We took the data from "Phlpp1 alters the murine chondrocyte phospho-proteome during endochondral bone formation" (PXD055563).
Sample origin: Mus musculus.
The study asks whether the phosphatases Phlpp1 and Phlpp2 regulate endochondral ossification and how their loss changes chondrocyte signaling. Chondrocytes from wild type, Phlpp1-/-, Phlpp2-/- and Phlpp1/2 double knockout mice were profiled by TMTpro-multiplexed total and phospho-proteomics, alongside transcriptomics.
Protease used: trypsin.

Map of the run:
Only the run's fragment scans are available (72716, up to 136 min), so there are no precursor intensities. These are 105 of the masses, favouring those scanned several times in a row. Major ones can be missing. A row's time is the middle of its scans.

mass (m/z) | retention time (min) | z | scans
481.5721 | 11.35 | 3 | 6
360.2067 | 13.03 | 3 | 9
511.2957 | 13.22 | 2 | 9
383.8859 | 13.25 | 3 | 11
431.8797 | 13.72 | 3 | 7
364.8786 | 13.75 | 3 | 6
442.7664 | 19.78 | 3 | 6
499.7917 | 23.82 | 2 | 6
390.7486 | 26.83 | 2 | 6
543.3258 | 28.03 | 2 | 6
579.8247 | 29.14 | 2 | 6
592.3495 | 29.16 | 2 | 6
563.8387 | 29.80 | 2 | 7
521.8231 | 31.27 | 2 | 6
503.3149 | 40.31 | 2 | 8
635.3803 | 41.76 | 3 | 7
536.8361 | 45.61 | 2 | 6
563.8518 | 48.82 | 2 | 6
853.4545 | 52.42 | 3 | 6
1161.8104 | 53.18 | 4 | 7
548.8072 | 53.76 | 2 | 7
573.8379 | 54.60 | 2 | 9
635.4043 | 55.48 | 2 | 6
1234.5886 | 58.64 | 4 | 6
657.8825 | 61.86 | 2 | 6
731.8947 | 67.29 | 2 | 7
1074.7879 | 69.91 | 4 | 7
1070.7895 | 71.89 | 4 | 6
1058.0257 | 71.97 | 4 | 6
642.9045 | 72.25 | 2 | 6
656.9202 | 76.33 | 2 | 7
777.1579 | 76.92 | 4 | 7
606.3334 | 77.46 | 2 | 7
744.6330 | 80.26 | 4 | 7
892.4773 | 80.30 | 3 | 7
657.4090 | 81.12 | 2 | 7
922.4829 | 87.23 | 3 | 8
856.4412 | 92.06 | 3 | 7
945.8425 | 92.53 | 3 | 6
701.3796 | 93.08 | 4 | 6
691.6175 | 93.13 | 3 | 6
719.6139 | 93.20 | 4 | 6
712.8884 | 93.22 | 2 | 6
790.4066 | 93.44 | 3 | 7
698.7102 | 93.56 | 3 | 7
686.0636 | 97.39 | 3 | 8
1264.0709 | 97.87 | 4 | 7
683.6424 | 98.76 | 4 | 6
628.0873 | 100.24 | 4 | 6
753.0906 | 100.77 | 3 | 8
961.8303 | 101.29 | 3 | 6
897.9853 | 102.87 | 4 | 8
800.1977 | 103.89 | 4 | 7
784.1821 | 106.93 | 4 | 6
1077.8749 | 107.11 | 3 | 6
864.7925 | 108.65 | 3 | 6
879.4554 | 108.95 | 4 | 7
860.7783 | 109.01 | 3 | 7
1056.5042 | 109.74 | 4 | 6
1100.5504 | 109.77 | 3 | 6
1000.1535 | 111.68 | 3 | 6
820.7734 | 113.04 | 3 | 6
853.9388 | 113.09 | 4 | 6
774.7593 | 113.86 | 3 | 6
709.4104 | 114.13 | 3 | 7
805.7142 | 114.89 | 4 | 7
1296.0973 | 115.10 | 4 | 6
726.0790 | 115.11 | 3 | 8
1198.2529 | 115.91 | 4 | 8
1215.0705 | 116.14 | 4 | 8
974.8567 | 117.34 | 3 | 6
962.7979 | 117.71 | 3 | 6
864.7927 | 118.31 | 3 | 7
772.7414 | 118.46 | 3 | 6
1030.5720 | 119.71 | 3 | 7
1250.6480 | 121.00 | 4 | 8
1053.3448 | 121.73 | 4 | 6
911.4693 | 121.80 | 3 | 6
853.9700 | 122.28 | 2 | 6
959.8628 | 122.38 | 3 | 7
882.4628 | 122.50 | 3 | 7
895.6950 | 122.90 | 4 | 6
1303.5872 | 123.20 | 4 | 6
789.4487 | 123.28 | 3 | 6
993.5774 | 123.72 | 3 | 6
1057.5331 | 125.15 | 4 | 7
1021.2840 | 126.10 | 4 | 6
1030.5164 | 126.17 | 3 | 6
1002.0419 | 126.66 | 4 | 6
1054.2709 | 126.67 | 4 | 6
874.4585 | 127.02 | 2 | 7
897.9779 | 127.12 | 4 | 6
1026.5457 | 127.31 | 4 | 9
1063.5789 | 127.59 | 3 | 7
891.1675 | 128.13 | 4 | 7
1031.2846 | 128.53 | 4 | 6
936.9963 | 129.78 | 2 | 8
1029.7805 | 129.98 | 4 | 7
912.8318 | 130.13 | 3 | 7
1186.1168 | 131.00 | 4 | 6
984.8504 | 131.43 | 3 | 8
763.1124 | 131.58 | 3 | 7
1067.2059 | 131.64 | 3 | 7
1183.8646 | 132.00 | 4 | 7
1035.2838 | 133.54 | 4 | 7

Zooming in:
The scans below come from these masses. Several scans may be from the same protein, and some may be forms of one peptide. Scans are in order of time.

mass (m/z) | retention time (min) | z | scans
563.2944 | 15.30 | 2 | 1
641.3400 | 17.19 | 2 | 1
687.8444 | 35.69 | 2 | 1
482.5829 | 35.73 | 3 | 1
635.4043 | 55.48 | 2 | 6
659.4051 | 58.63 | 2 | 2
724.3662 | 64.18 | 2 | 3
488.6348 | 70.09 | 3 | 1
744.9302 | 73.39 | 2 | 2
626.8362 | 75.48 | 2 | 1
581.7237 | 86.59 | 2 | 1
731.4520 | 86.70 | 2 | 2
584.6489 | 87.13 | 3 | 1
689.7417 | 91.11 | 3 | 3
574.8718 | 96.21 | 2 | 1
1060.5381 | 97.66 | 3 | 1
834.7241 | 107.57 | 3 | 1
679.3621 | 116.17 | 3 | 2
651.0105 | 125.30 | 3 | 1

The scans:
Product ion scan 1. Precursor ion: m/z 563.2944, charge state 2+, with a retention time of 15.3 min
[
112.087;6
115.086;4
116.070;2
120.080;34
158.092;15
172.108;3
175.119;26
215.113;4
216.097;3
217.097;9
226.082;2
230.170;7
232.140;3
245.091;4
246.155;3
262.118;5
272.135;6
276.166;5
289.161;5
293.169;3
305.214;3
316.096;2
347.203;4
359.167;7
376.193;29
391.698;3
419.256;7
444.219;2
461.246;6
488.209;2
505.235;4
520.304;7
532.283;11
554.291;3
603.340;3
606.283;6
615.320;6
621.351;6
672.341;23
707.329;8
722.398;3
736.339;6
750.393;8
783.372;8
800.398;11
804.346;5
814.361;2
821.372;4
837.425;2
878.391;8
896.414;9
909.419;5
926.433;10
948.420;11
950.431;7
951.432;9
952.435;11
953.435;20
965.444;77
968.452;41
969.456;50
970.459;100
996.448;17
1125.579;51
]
Top hit: [+304.2071]-NTTESGGR, very strong
Interpreted peaks: 175.119 y1, 232.140 y2, 289.161 y3, 376.193 y4, 505.235 y5, 606.283 y6, 707.329 y7, 419.256 b1, 520.304 b2, 621.351 b3, 750.393 b4, 837.425 b5, 158.092 y1-NH3, 215.113 y2-NH3, 272.135 y3-NH3, 359.167 y4-NH3, 488.209 y5-NH3, 603.340 b3-H2O, 722.398 a4, 554.291 precursor-H2O 2+, 1125.579 precursor, 112.087 R-NH3 immonium, 305.214 intact tag

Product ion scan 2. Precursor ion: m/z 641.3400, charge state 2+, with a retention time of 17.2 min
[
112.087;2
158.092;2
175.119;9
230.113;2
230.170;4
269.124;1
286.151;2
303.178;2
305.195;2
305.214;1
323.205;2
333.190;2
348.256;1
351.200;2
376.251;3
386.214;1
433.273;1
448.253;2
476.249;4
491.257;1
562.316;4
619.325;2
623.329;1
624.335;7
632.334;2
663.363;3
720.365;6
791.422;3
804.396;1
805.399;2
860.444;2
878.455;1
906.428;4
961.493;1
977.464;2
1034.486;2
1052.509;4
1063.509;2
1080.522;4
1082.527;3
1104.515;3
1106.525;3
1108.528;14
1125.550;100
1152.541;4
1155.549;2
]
Top hit: [+304.2071]-AGETQSTQR, very strong
Interpreted peaks: 175.119 y1, 303.178 y2, 491.257 y4, 720.365 y6, 906.428 y8, 376.251 b1, 433.273 b2, 562.316 b3, 663.363 b4, 791.422 b5, 878.455 b6, 158.092 y1-NH3, 286.151 y2-NH3, 386.214 y3-H2O, 860.444 b6-H2O, 961.493 b7-H2O, 348.256 a1, 632.334 precursor-H2O 2+, 112.087 R-NH3 immonium, 305.214 intact tag

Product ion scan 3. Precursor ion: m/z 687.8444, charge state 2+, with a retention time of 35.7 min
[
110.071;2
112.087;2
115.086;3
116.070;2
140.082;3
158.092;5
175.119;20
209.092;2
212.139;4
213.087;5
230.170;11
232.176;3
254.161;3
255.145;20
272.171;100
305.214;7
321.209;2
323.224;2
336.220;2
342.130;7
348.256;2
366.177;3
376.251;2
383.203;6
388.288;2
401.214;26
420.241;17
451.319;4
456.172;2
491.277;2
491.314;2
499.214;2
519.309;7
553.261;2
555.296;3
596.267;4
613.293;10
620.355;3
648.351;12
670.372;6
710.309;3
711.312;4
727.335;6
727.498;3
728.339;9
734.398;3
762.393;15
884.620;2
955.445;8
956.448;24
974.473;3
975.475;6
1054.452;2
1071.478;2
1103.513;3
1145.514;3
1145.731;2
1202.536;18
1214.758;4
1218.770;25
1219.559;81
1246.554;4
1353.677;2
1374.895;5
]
Top hit: [+304.2071]-DVENPDEPR, very strong
Interpreted peaks: 175.119 y1, 272.171 y2, 401.214 y3, 613.293 y5, 727.335 y6, 955.445 y8, 420.241 b1, 519.309 b2, 648.351 b3, 762.393 b4, 974.473 b6, 1103.513 b7, 158.092 y1-NH3, 254.161 y2-H2O, 255.145 y2-NH3, 383.203 y3-H2O, 499.214 y4-NH3, 596.267 y5-NH3, 710.309 y6-NH3, 491.314 a2, 620.355 a3, 734.398 a4, 213.087 internal-PD, 342.130 internal-PDE, 456.172 internal-ENPD, 112.087 R-NH3 immonium, 305.214 intact tag

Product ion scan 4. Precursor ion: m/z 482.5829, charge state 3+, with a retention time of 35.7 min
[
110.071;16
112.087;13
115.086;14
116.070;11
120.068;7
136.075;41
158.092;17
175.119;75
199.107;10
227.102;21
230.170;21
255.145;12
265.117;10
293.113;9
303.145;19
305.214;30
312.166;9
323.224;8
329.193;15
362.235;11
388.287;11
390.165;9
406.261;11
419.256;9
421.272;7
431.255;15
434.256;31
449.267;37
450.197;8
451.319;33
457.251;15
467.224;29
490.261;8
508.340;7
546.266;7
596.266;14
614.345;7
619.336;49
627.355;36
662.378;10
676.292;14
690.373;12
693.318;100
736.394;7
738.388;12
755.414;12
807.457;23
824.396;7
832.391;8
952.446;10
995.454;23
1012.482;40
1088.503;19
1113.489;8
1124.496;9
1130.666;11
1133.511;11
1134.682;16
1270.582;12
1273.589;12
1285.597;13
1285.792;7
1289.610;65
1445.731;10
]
Top hit: [+304.2071]-EYRPEYER, very strong
Interpreted peaks: 175.119 y1, 467.224 y3, 596.266 y4, 693.318 y5, 1012.482 y7, 434.256 b1, 490.261 b5 2+, 158.092 y1-NH3, 450.197 y3-NH3, 676.292 y5-NH3, 832.391 y6-NH3, 995.454 y7-NH3, 736.394 b3-NH3, 406.261 a1, 1445.731 precursor, 390.165 internal-PEY, 546.266 internal-YRPE, 112.087 R-NH3 immonium, 136.075 Y immonium, 305.214 intact tag

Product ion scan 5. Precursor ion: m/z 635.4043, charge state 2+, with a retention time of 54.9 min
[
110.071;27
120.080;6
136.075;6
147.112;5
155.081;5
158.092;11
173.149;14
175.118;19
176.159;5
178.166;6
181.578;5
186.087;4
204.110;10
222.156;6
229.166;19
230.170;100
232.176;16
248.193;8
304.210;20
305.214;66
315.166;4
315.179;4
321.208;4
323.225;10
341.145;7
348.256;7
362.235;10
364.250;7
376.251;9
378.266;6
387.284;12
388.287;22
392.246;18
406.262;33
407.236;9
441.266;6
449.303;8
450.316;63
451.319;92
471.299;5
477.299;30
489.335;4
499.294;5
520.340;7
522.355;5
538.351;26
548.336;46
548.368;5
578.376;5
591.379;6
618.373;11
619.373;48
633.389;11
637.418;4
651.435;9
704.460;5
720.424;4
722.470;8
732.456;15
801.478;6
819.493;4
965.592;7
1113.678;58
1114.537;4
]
Top hit: [+304.2071]-SGVATVK[+304.2071], weak
Interpreted peaks: 451.319 y1, 651.435 y3, 722.470 y4, 392.246 b1, 548.336 b3, 619.373 b4, 720.424 b5, 819.493 b6, 704.460 y4-H2O, 801.478 b6-H2O, 364.250 a1, 520.340 a3, 591.379 a4, 305.214 intact tag

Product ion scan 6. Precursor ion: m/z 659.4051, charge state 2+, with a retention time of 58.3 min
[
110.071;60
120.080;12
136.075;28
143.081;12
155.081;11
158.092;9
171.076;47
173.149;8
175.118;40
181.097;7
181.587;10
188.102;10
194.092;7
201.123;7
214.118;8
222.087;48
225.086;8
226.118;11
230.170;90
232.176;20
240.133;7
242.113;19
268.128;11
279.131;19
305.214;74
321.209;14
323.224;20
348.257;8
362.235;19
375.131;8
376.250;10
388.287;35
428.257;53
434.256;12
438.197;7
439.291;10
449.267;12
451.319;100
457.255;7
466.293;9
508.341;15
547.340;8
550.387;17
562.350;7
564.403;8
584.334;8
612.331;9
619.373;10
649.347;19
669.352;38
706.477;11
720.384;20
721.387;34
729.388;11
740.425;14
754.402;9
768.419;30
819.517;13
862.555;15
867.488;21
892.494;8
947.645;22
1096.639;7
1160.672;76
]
Top hit: [+304.2071]-GSYGVVK[+304.2071], very strong
Interpreted peaks: 451.319 y1, 550.387 y2, 706.477 y4, 362.235 b1, 449.267 b2, 612.331 b3, 669.352 b4, 768.419 b5, 867.488 b6, 584.334 a3, 740.425 a5, 136.075 Y immonium, 305.214 intact tag

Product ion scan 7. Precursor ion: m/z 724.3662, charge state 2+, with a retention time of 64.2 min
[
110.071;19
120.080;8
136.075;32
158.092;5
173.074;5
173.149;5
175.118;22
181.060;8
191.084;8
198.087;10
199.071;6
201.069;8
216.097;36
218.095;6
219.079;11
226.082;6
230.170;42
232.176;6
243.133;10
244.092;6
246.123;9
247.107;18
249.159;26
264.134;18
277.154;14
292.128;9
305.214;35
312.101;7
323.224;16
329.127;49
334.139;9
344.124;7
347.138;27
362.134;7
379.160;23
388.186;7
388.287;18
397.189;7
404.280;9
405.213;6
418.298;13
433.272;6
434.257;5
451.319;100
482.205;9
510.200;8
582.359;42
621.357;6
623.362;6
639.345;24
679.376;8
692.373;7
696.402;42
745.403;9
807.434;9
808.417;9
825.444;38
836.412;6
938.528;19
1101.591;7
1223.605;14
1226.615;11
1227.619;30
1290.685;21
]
Top hit: MSQYLENMK[+304.2071], very strong
Interpreted peaks: 451.319 y1, 582.359 y2, 696.402 y3, 825.444 y4, 938.528 y5, 1101.591 y6, 219.079 b2, 347.138 b3, 510.200 b4, 679.376 y3-NH3, 807.434 y4-H2O, 808.417 y4-NH3, 201.069 b2-H2O, 329.127 b3-H2O, 191.084 a2, 482.205 a4, 198.087 internal-SQ-H2O, 216.097 internal-SQ, 226.082 internal-EN-H2O, 243.133 internal-LE, 244.092 internal-EN, 249.159 internal-YL-CO, 264.134 internal-QY-CO, 277.154 internal-YL, 292.128 internal-QY, 379.160 internal-SQY, 405.213 internal-QYL, 136.075 Y immonium, 305.214 intact tag

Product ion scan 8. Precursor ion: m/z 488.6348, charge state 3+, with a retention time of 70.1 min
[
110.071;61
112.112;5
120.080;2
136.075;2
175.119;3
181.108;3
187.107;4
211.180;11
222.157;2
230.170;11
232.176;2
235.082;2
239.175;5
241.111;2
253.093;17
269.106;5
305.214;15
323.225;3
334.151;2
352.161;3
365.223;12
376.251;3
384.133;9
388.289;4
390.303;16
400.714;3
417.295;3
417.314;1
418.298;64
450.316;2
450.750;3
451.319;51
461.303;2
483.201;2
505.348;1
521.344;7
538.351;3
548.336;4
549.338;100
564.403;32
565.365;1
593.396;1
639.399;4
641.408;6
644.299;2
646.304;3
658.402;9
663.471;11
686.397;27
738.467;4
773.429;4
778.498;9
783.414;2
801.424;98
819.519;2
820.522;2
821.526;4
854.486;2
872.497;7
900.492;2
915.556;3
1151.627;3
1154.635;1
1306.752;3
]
Top hit: [+304.2071]-IMHDVIK[+304.2071], very strong
Interpreted peaks: 451.319 y1, 564.403 y2, 663.471 y3, 778.498 y4, 915.556 y5, 418.298 b1, 549.338 b2, 686.397 b3, 801.424 b4, 900.492 b5, 450.750 b5 2+, 783.414 b4-H2O, 390.303 a1, 521.344 a2, 658.402 a3, 773.429 a4, 872.497 a5, 241.111 internal-MH-CO, 253.093 internal-HD, 269.106 internal-MH, 352.161 internal-HDV, 384.133 internal-MHD, 483.201 internal-MHDV, 110.071 H immonium, 305.214 intact tag

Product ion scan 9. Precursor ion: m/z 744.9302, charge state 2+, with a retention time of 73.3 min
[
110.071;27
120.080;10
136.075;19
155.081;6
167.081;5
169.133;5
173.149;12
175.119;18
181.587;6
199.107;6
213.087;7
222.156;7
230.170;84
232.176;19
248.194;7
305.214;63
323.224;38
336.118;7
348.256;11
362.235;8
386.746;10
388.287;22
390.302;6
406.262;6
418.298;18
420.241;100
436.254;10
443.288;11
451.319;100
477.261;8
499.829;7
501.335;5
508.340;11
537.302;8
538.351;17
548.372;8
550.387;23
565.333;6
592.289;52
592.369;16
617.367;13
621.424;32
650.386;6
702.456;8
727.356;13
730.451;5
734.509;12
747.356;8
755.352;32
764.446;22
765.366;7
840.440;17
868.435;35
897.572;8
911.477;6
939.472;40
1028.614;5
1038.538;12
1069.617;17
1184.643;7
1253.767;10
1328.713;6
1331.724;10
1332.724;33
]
Top hit: [+304.2071]-N[+0.9840]GDYIAVK[+304.2071], very strong
Interpreted peaks: 451.319 y1, 550.387 y2, 621.424 y3, 734.509 y4, 897.572 y5, 1069.617 y7, 420.241 b1, 477.261 b2, 592.289 b3, 755.352 b4, 868.435 b5, 939.472 b6, 1038.538 b7, 727.356 a4, 840.440 a5, 911.477 a6, 336.118 internal-GDY, 136.075 Y immonium, 305.214 intact tag

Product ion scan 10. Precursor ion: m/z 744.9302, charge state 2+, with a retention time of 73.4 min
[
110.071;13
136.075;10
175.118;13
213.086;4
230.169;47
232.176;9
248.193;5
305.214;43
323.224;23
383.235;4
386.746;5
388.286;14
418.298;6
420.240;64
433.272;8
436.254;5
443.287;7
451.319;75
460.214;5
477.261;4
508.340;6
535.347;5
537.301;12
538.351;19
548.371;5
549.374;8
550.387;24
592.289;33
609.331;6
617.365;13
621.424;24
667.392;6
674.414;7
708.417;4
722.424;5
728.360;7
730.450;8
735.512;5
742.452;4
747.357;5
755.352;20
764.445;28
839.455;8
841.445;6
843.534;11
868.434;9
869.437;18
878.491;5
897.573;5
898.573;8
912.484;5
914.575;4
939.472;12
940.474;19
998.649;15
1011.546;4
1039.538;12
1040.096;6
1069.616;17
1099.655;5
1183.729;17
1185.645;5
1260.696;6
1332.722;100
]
The same precursor as scan 9 and at about the same time. Recurring here: scan 9's b4, b5, b6, y1, y2, y3, y5 and y7.
Top hit: [+304.2071]-N[+0.9840]GDYIAVK[+304.2071], very strong
Interpreted peaks: 451.319 y1, 550.387 y2, 621.424 y3, 897.573 y5, 1069.616 y7, 420.240 b1, 477.261 b2, 592.289 b3, 755.352 b4, 868.434 b5, 939.472 b6, 136.075 Y immonium, 305.214 intact tag

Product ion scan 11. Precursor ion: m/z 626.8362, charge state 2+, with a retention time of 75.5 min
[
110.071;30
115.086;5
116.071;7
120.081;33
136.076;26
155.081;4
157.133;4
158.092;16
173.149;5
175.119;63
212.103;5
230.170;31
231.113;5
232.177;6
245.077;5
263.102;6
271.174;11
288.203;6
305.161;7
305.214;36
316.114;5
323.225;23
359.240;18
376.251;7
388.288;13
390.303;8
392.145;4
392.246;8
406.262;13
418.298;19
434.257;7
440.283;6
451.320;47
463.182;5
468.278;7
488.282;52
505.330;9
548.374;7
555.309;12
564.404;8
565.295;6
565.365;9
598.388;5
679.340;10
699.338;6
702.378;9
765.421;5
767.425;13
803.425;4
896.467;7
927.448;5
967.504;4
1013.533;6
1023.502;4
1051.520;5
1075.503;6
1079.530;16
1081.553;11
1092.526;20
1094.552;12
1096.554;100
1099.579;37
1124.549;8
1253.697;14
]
Top hit: [+304.2071]-SYFTQFR, strong
Interpreted peaks: 175.119 y1, 392.246 b1, 555.309 b2, 702.378 b3, 803.425 b4, 158.092 y1-NH3, 305.161 y2-NH3, 120.081 F immonium, 136.076 Y immonium, 305.214 intact tag

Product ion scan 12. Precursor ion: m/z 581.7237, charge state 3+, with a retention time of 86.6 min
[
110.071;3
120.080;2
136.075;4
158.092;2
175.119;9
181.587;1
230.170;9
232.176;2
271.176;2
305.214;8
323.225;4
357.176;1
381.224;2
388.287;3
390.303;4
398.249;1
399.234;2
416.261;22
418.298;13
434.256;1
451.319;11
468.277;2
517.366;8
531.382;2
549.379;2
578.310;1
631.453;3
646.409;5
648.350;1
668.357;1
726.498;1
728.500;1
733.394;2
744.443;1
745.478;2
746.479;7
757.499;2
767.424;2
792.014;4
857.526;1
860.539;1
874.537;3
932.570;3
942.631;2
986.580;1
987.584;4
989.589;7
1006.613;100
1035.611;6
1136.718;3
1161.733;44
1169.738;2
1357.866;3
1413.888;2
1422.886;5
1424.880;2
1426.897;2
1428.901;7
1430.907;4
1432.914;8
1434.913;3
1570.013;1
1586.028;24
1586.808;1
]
Top hit: [+304.2071]-LLDTLK[+304.2071]K[+304.2071], weak; else [+304.2071]-LVETIK[+304.2071]K[+304.2071], very weak
Interpreted peaks, assuming the first: 451.319 y1, 549.379 y4 2+, 418.298 b1, 531.382 b2, 646.409 b3, 860.539 b5, 390.303 a1, 305.214 intact tag

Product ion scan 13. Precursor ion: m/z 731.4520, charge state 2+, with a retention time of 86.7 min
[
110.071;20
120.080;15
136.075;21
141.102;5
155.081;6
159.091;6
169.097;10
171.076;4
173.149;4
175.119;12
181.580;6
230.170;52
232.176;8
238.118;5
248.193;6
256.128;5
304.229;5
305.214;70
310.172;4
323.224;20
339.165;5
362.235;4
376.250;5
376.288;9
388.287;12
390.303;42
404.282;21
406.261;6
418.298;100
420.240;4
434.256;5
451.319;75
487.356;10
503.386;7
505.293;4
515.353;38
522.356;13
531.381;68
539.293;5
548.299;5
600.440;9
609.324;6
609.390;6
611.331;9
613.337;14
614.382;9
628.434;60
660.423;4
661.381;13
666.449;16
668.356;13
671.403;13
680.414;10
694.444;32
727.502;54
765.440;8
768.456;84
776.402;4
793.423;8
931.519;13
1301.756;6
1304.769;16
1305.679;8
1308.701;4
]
Top hit: [+304.2071]-LLYPGYK[+304.2071], very strong
Interpreted peaks: 451.319 y1, 614.382 y2, 671.403 y3, 768.456 y4, 931.519 y5, 418.298 b1, 531.381 b2, 694.444 b3, 390.303 a1, 503.386 a2, 666.449 a3, 155.081 internal-PG, 136.075 Y immonium, 305.214 intact tag

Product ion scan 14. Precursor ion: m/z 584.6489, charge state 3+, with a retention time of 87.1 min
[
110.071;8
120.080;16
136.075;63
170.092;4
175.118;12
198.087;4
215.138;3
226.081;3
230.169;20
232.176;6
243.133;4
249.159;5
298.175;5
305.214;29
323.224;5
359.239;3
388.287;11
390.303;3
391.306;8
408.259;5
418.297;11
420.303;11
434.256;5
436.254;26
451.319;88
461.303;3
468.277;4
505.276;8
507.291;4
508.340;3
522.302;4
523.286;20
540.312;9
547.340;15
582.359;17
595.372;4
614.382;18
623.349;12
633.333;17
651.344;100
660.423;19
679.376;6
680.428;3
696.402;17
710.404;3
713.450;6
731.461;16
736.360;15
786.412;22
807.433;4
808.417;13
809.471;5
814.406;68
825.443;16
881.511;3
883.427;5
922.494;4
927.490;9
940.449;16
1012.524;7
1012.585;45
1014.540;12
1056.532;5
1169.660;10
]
Relative to scan 7, the neutral mass is about 304.21 Da heavier. The peaks in common include that scan's y1, y2, y3 and y4. Shifted by that mass: that scan's b2 to 523.286, b3 to 651.344, b4 to 814.406.
Top hit: [+304.2071]-MSQYLENMK[+304.2071], very strong
Interpreted peaks: 451.319 y1, 582.359 y2, 696.402 y3, 825.443 y4, 436.254 b1, 523.286 b2, 651.344 b3, 814.406 b4, 927.490 b5, 1056.532 b6, 679.376 y3-NH3, 807.433 y4-H2O, 808.417 y4-NH3, 505.276 b2-H2O, 633.333 b3-H2O, 408.259 a1, 623.349 a3, 786.412 a4, 215.138 internal-LE-CO, 243.133 internal-LE, 136.075 Y immonium, 305.214 intact tag

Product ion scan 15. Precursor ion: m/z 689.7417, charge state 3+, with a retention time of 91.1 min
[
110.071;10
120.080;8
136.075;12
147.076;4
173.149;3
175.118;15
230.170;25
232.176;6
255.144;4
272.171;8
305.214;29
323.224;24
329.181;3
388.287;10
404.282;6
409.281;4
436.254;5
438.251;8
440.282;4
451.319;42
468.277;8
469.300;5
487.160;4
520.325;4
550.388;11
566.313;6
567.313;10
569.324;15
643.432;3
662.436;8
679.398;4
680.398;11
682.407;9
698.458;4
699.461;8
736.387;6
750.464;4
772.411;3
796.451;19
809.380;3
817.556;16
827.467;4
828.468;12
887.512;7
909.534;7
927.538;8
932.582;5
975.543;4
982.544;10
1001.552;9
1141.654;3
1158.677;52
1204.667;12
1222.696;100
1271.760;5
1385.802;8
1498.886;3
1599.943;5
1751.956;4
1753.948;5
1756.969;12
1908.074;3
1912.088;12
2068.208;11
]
Top hit: [+304.2071]-YTINIPEDLK[+304.2071]PR, very strong
Interpreted peaks: 175.118 y1, 272.171 y2, 817.556 y4, 409.281 y4 2+, 932.582 y5, 1158.677 y7, 1271.760 y8, 1385.802 y9, 1498.886 y10, 1599.943 y11, 468.277 b1, 569.324 b2, 682.407 b3, 796.451 b4, 909.534 b5, 255.144 y2-NH3, 1141.654 y7-NH3, 440.282 a1, 329.181 internal-TIN, 887.512 internal-PEDLK[+304.2071], 136.075 Y immonium, 305.214 intact tag

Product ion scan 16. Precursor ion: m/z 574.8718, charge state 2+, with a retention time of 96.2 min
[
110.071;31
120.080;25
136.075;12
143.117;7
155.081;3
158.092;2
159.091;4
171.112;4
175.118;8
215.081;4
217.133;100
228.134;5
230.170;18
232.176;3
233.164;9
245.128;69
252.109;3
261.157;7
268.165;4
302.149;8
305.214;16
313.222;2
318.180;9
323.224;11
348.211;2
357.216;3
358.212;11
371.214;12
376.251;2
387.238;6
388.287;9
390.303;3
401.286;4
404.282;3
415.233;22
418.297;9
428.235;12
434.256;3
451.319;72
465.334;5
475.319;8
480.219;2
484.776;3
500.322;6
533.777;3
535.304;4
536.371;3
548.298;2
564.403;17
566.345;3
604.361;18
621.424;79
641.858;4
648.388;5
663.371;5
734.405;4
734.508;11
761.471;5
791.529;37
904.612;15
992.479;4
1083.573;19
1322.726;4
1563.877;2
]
Top hit: GPFLLGIK[+304.2071], very strong
Interpreted peaks: 451.319 y1, 564.403 y2, 621.424 y3, 734.508 y4, 155.081 b2, 302.149 b3, 415.233 b4, 387.238 a4, 358.212 internal-PFL, 120.080 F immonium, 305.214 intact tag

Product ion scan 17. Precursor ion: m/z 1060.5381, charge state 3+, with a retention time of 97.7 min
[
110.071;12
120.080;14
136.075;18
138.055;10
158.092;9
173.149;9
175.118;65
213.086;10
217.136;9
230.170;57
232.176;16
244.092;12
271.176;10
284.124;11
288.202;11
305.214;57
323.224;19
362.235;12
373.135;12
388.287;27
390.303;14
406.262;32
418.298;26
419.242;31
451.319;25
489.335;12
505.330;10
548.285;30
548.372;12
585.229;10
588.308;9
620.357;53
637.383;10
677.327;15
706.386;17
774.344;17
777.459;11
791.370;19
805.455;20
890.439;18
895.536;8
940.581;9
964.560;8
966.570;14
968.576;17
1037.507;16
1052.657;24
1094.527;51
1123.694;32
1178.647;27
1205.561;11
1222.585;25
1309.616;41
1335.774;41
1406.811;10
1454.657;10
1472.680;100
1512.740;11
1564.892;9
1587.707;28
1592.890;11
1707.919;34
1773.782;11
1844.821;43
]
Top hit: [+304.2071]-TVDK[+304.2071]APDAWDYSQGFVNEEMIR, very strong
Interpreted peaks: 175.118 y1, 288.202 y2, 419.242 y3, 548.285 y4, 677.327 y5, 791.370 y6, 890.439 y7, 1037.507 y8, 1094.527 y9, 1222.585 y10, 1309.616 y11, 1472.680 y12, 1587.707 y13, 1773.782 y14, 1844.821 y15, 406.262 b1, 505.330 b2, 620.357 b3, 1052.657 b4, 1123.694 b5, 1335.774 b7, 1406.811 b8, 1592.890 b9, 1707.919 b10, 158.092 y1-NH3, 271.176 y2-NH3, 774.344 y6-NH3, 1205.561 y10-NH3, 1454.657 y12-H2O, 1564.892 a9, 213.086 internal-PD, 244.092 internal-NE, 284.124 internal-APD, 373.135 internal-NEE, 585.229 internal-PDAWD, 120.080 F immonium, 136.075 Y immonium, 305.214 intact tag

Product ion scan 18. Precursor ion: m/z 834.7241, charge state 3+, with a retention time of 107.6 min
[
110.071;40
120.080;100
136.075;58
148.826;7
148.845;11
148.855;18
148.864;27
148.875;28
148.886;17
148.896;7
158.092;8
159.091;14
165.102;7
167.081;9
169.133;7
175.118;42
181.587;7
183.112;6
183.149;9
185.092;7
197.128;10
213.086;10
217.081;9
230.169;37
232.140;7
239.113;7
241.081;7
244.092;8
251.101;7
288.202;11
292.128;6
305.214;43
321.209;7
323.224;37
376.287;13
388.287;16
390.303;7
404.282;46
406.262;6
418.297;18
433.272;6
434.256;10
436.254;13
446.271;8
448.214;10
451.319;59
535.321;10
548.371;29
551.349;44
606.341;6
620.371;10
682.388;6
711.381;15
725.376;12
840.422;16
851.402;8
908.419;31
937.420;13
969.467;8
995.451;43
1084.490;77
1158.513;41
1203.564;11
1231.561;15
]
Top hit: [+304.2071]-VFC[+57.0215]EEDFLYSGFQQSADR, very strong
Interpreted peaks: 175.118 y1, 448.214 y4, 851.402 y7, 908.419 y8, 995.451 y9, 1158.513 y10, 404.282 b1, 551.349 b2, 711.381 b3, 840.422 b4, 969.467 b5, 1084.490 b6, 1231.561 b7, 158.092 y1-NH3, 376.287 a1, 1203.564 a7, 251.101 internal-YS, 292.128 internal-SGF, 120.080 F immonium, 136.075 Y immonium, 305.214 intact tag

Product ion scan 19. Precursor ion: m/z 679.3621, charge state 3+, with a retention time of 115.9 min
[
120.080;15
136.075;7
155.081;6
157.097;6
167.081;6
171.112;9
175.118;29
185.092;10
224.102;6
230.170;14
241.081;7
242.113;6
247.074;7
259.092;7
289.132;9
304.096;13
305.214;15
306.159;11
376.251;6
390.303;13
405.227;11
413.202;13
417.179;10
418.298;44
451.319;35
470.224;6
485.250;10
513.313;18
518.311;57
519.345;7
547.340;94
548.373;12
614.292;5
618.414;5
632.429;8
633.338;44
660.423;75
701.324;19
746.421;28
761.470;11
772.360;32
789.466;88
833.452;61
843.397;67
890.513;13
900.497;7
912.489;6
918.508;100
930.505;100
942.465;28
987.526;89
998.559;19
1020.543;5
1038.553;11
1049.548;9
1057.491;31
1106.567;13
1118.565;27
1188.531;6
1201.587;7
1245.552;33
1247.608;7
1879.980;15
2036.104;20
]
Top hit: [+304.2071]-IELEEMGPSLDLVMR, very strong
Interpreted peaks: 175.118 y1, 306.159 y2, 405.227 y3, 518.311 y4, 633.338 y5, 746.421 y6, 833.452 y7, 930.505 y8, 987.526 y9, 1118.565 y10, 1247.608 y11, 418.298 b1, 547.340 b2, 660.423 b3, 789.466 b4, 918.508 b5, 1049.548 b6, 1106.567 b7, 289.132 y2-NH3, 912.489 y8-H2O, 900.497 b5-H2O, 390.303 a1, 519.345 a2, 632.429 a3, 761.470 a4, 890.513 a5, 155.081 internal-GP, 157.097 internal-PS-CO, 167.081 internal-PS-H2O, 185.092 internal-PS, 224.102 internal-GPS-H2O, 241.081 internal-EE-H2O, 242.113 internal-GPS, 259.092 internal-EE, 413.202 internal-PSLD, 305.214 intact tag

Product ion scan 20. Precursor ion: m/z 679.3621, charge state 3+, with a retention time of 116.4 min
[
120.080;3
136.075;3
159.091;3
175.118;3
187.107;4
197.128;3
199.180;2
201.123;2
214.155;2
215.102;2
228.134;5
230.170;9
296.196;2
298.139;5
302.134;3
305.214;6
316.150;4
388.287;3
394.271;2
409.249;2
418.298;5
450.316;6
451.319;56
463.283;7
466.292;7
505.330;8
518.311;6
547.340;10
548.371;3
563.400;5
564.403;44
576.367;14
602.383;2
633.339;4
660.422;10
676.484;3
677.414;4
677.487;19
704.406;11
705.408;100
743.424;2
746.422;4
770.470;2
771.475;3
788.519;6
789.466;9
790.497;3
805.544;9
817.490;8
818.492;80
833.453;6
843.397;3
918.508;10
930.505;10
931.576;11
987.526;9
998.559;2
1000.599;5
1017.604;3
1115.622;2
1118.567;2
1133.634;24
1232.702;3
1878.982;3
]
The same precursor as scan 19. Recurring here: that scan's y1, y4, y5, y6, y7, y8, y9 and y10.
Top hit: [+304.2071]-IELEEMGPSLDLVMR, strong
Interpreted peaks: 175.118 y1, 518.311 y4, 633.339 y5, 746.422 y6, 833.453 y7, 930.505 y8, 987.526 y9, 1118.567 y10, 418.298 b1, 547.340 b2, 660.422 b3, 789.466 b4, 918.508 b5, 305.214 intact tag
Apparently also in the isolation window: [+304.2071]-GTIEILSDVQLIK[+304.2071] (3+, m/z 679.75): 451.319 y1, 463.283 b2, 564.403 y2, 576.367 b3, 677.487 y3, 705.408 b4, 805.544 y4, 818.492 b5, 931.576 b6, 1133.634 b8, 1232.702 b9

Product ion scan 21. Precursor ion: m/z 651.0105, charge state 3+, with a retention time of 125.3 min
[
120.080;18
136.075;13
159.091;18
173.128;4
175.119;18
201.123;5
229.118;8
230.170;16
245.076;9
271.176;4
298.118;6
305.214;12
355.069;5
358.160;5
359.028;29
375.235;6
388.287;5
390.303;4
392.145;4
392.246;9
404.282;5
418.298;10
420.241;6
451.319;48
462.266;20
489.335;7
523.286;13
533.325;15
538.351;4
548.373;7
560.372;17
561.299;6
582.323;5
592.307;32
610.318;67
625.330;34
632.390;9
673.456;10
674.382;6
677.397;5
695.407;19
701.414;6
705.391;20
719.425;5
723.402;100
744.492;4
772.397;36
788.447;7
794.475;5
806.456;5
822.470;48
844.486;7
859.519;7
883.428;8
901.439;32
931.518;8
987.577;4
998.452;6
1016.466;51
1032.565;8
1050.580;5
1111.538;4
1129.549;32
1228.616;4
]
Top hit: [+304.2071]-SMSLVLDEFYSSLR, very strong
Interpreted peaks: 175.119 y1, 375.235 y3, 462.266 y4, 625.330 y5, 772.397 y6, 901.439 y7, 1016.466 y8, 1129.549 y9, 1228.616 y10, 392.246 b1, 523.286 b2, 610.318 b3, 723.402 b4, 822.470 b5, 1050.580 b7, 271.176 y2-NH3, 883.428 y7-H2O, 998.452 y8-H2O, 1111.538 y9-H2O, 592.307 b3-H2O, 705.391 b4-H2O, 1032.565 b7-H2O, 582.323 a3, 695.407 a4, 794.475 a5, 173.128 internal-SL-CO, 201.123 internal-SL, 229.118 internal-LD, 245.076 internal-DE, 358.160 internal-LDE, 392.145 internal-DEF, 120.080 F immonium, 136.075 Y immonium, 305.214 intact tag

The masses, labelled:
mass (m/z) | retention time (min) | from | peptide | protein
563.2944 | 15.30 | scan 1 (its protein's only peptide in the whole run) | [+304.2071]-NTTESGGR | Cript (rests on one peptide)
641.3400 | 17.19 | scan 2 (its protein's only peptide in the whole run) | [+304.2071]-AGETQSTQR | Nav1 (rests on one peptide)
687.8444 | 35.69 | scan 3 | [+304.2071]-DVENPDEPR | Rab3gap2
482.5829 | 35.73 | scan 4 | [+304.2071]-EYRPEYER | Gpn1
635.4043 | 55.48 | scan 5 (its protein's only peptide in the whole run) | [+304.2071]-SGVATVK[+304.2071] (uncertain) | Dot1l, if the peptide is right (rests on one peptide)
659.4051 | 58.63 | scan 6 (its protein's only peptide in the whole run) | [+304.2071]-GSYGVVK[+304.2071] | Camkk2 (rests on one peptide)
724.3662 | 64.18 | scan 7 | MSQYLENMK[+304.2071] | Cyb5r3
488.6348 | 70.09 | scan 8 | [+304.2071]-IMHDVIK[+304.2071] | Stxbp1
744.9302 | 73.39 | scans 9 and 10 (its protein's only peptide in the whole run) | [+304.2071]-N[+0.9840]GDYIAVK[+304.2071] | Mphosph8 (rests on one peptide)
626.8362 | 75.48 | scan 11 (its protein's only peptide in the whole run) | [+304.2071]-SYFTQFR | Pxk (rests on one peptide)
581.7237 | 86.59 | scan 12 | [+304.2071]-LLDTLK[+304.2071]K[+304.2071] (uncertain) | Stxbp1, if the peptide is right
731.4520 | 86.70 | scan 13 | [+304.2071]-LLYPGYK[+304.2071] | Rab3gap2
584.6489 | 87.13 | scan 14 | [+304.2071]-MSQYLENMK[+304.2071] | Cyb5r3
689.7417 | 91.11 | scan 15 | [+304.2071]-YTINIPEDLK[+304.2071]PR | Aco1
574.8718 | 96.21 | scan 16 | GPFLLGIK[+304.2071] | Aco1
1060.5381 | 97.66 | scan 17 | [+304.2071]-TVDK[+304.2071]APDAWDYSQGFVNEEMIR | Cyb5r3
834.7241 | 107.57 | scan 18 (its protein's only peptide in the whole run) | [+304.2071]-VFC[+57.0215]EEDFLYSGFQQSADR | Limd1 (rests on one peptide)
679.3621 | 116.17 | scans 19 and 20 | [+304.2071]-IELEEMGPSLDLVMR | Rpf2
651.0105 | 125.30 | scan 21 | [+304.2071]-SMSLVLDEFYSSLR | Gpn1

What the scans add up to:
- Scans 3 and 13: 2 peptides of Rab3 GTPase-activating protein non-catalytic subunit (Rab3gap2, Q8BMG7). These scans cover residues 495-501 and 962-970 of its 1366 residues.
- Scans 4 and 21: 2 peptides of GPN-loop GTPase 1 (Gpn1, Q8VCE2). These scans cover residues 226-239 and 268-275 of its 372 residues.
- Scans 7, 14 and 17: 2 peptides of NADH-cytochrome b5 reductase 3 (Cyb5r3, Q9DCN2). These scans cover residues 127-135 and 238-259 of its 301 residues.
- Scans 15 and 16: 2 peptides of Cytoplasmic aconitate hydratase (Aco1, P28271). These scans cover residues 786-793 and 835-846 of its 889 residues.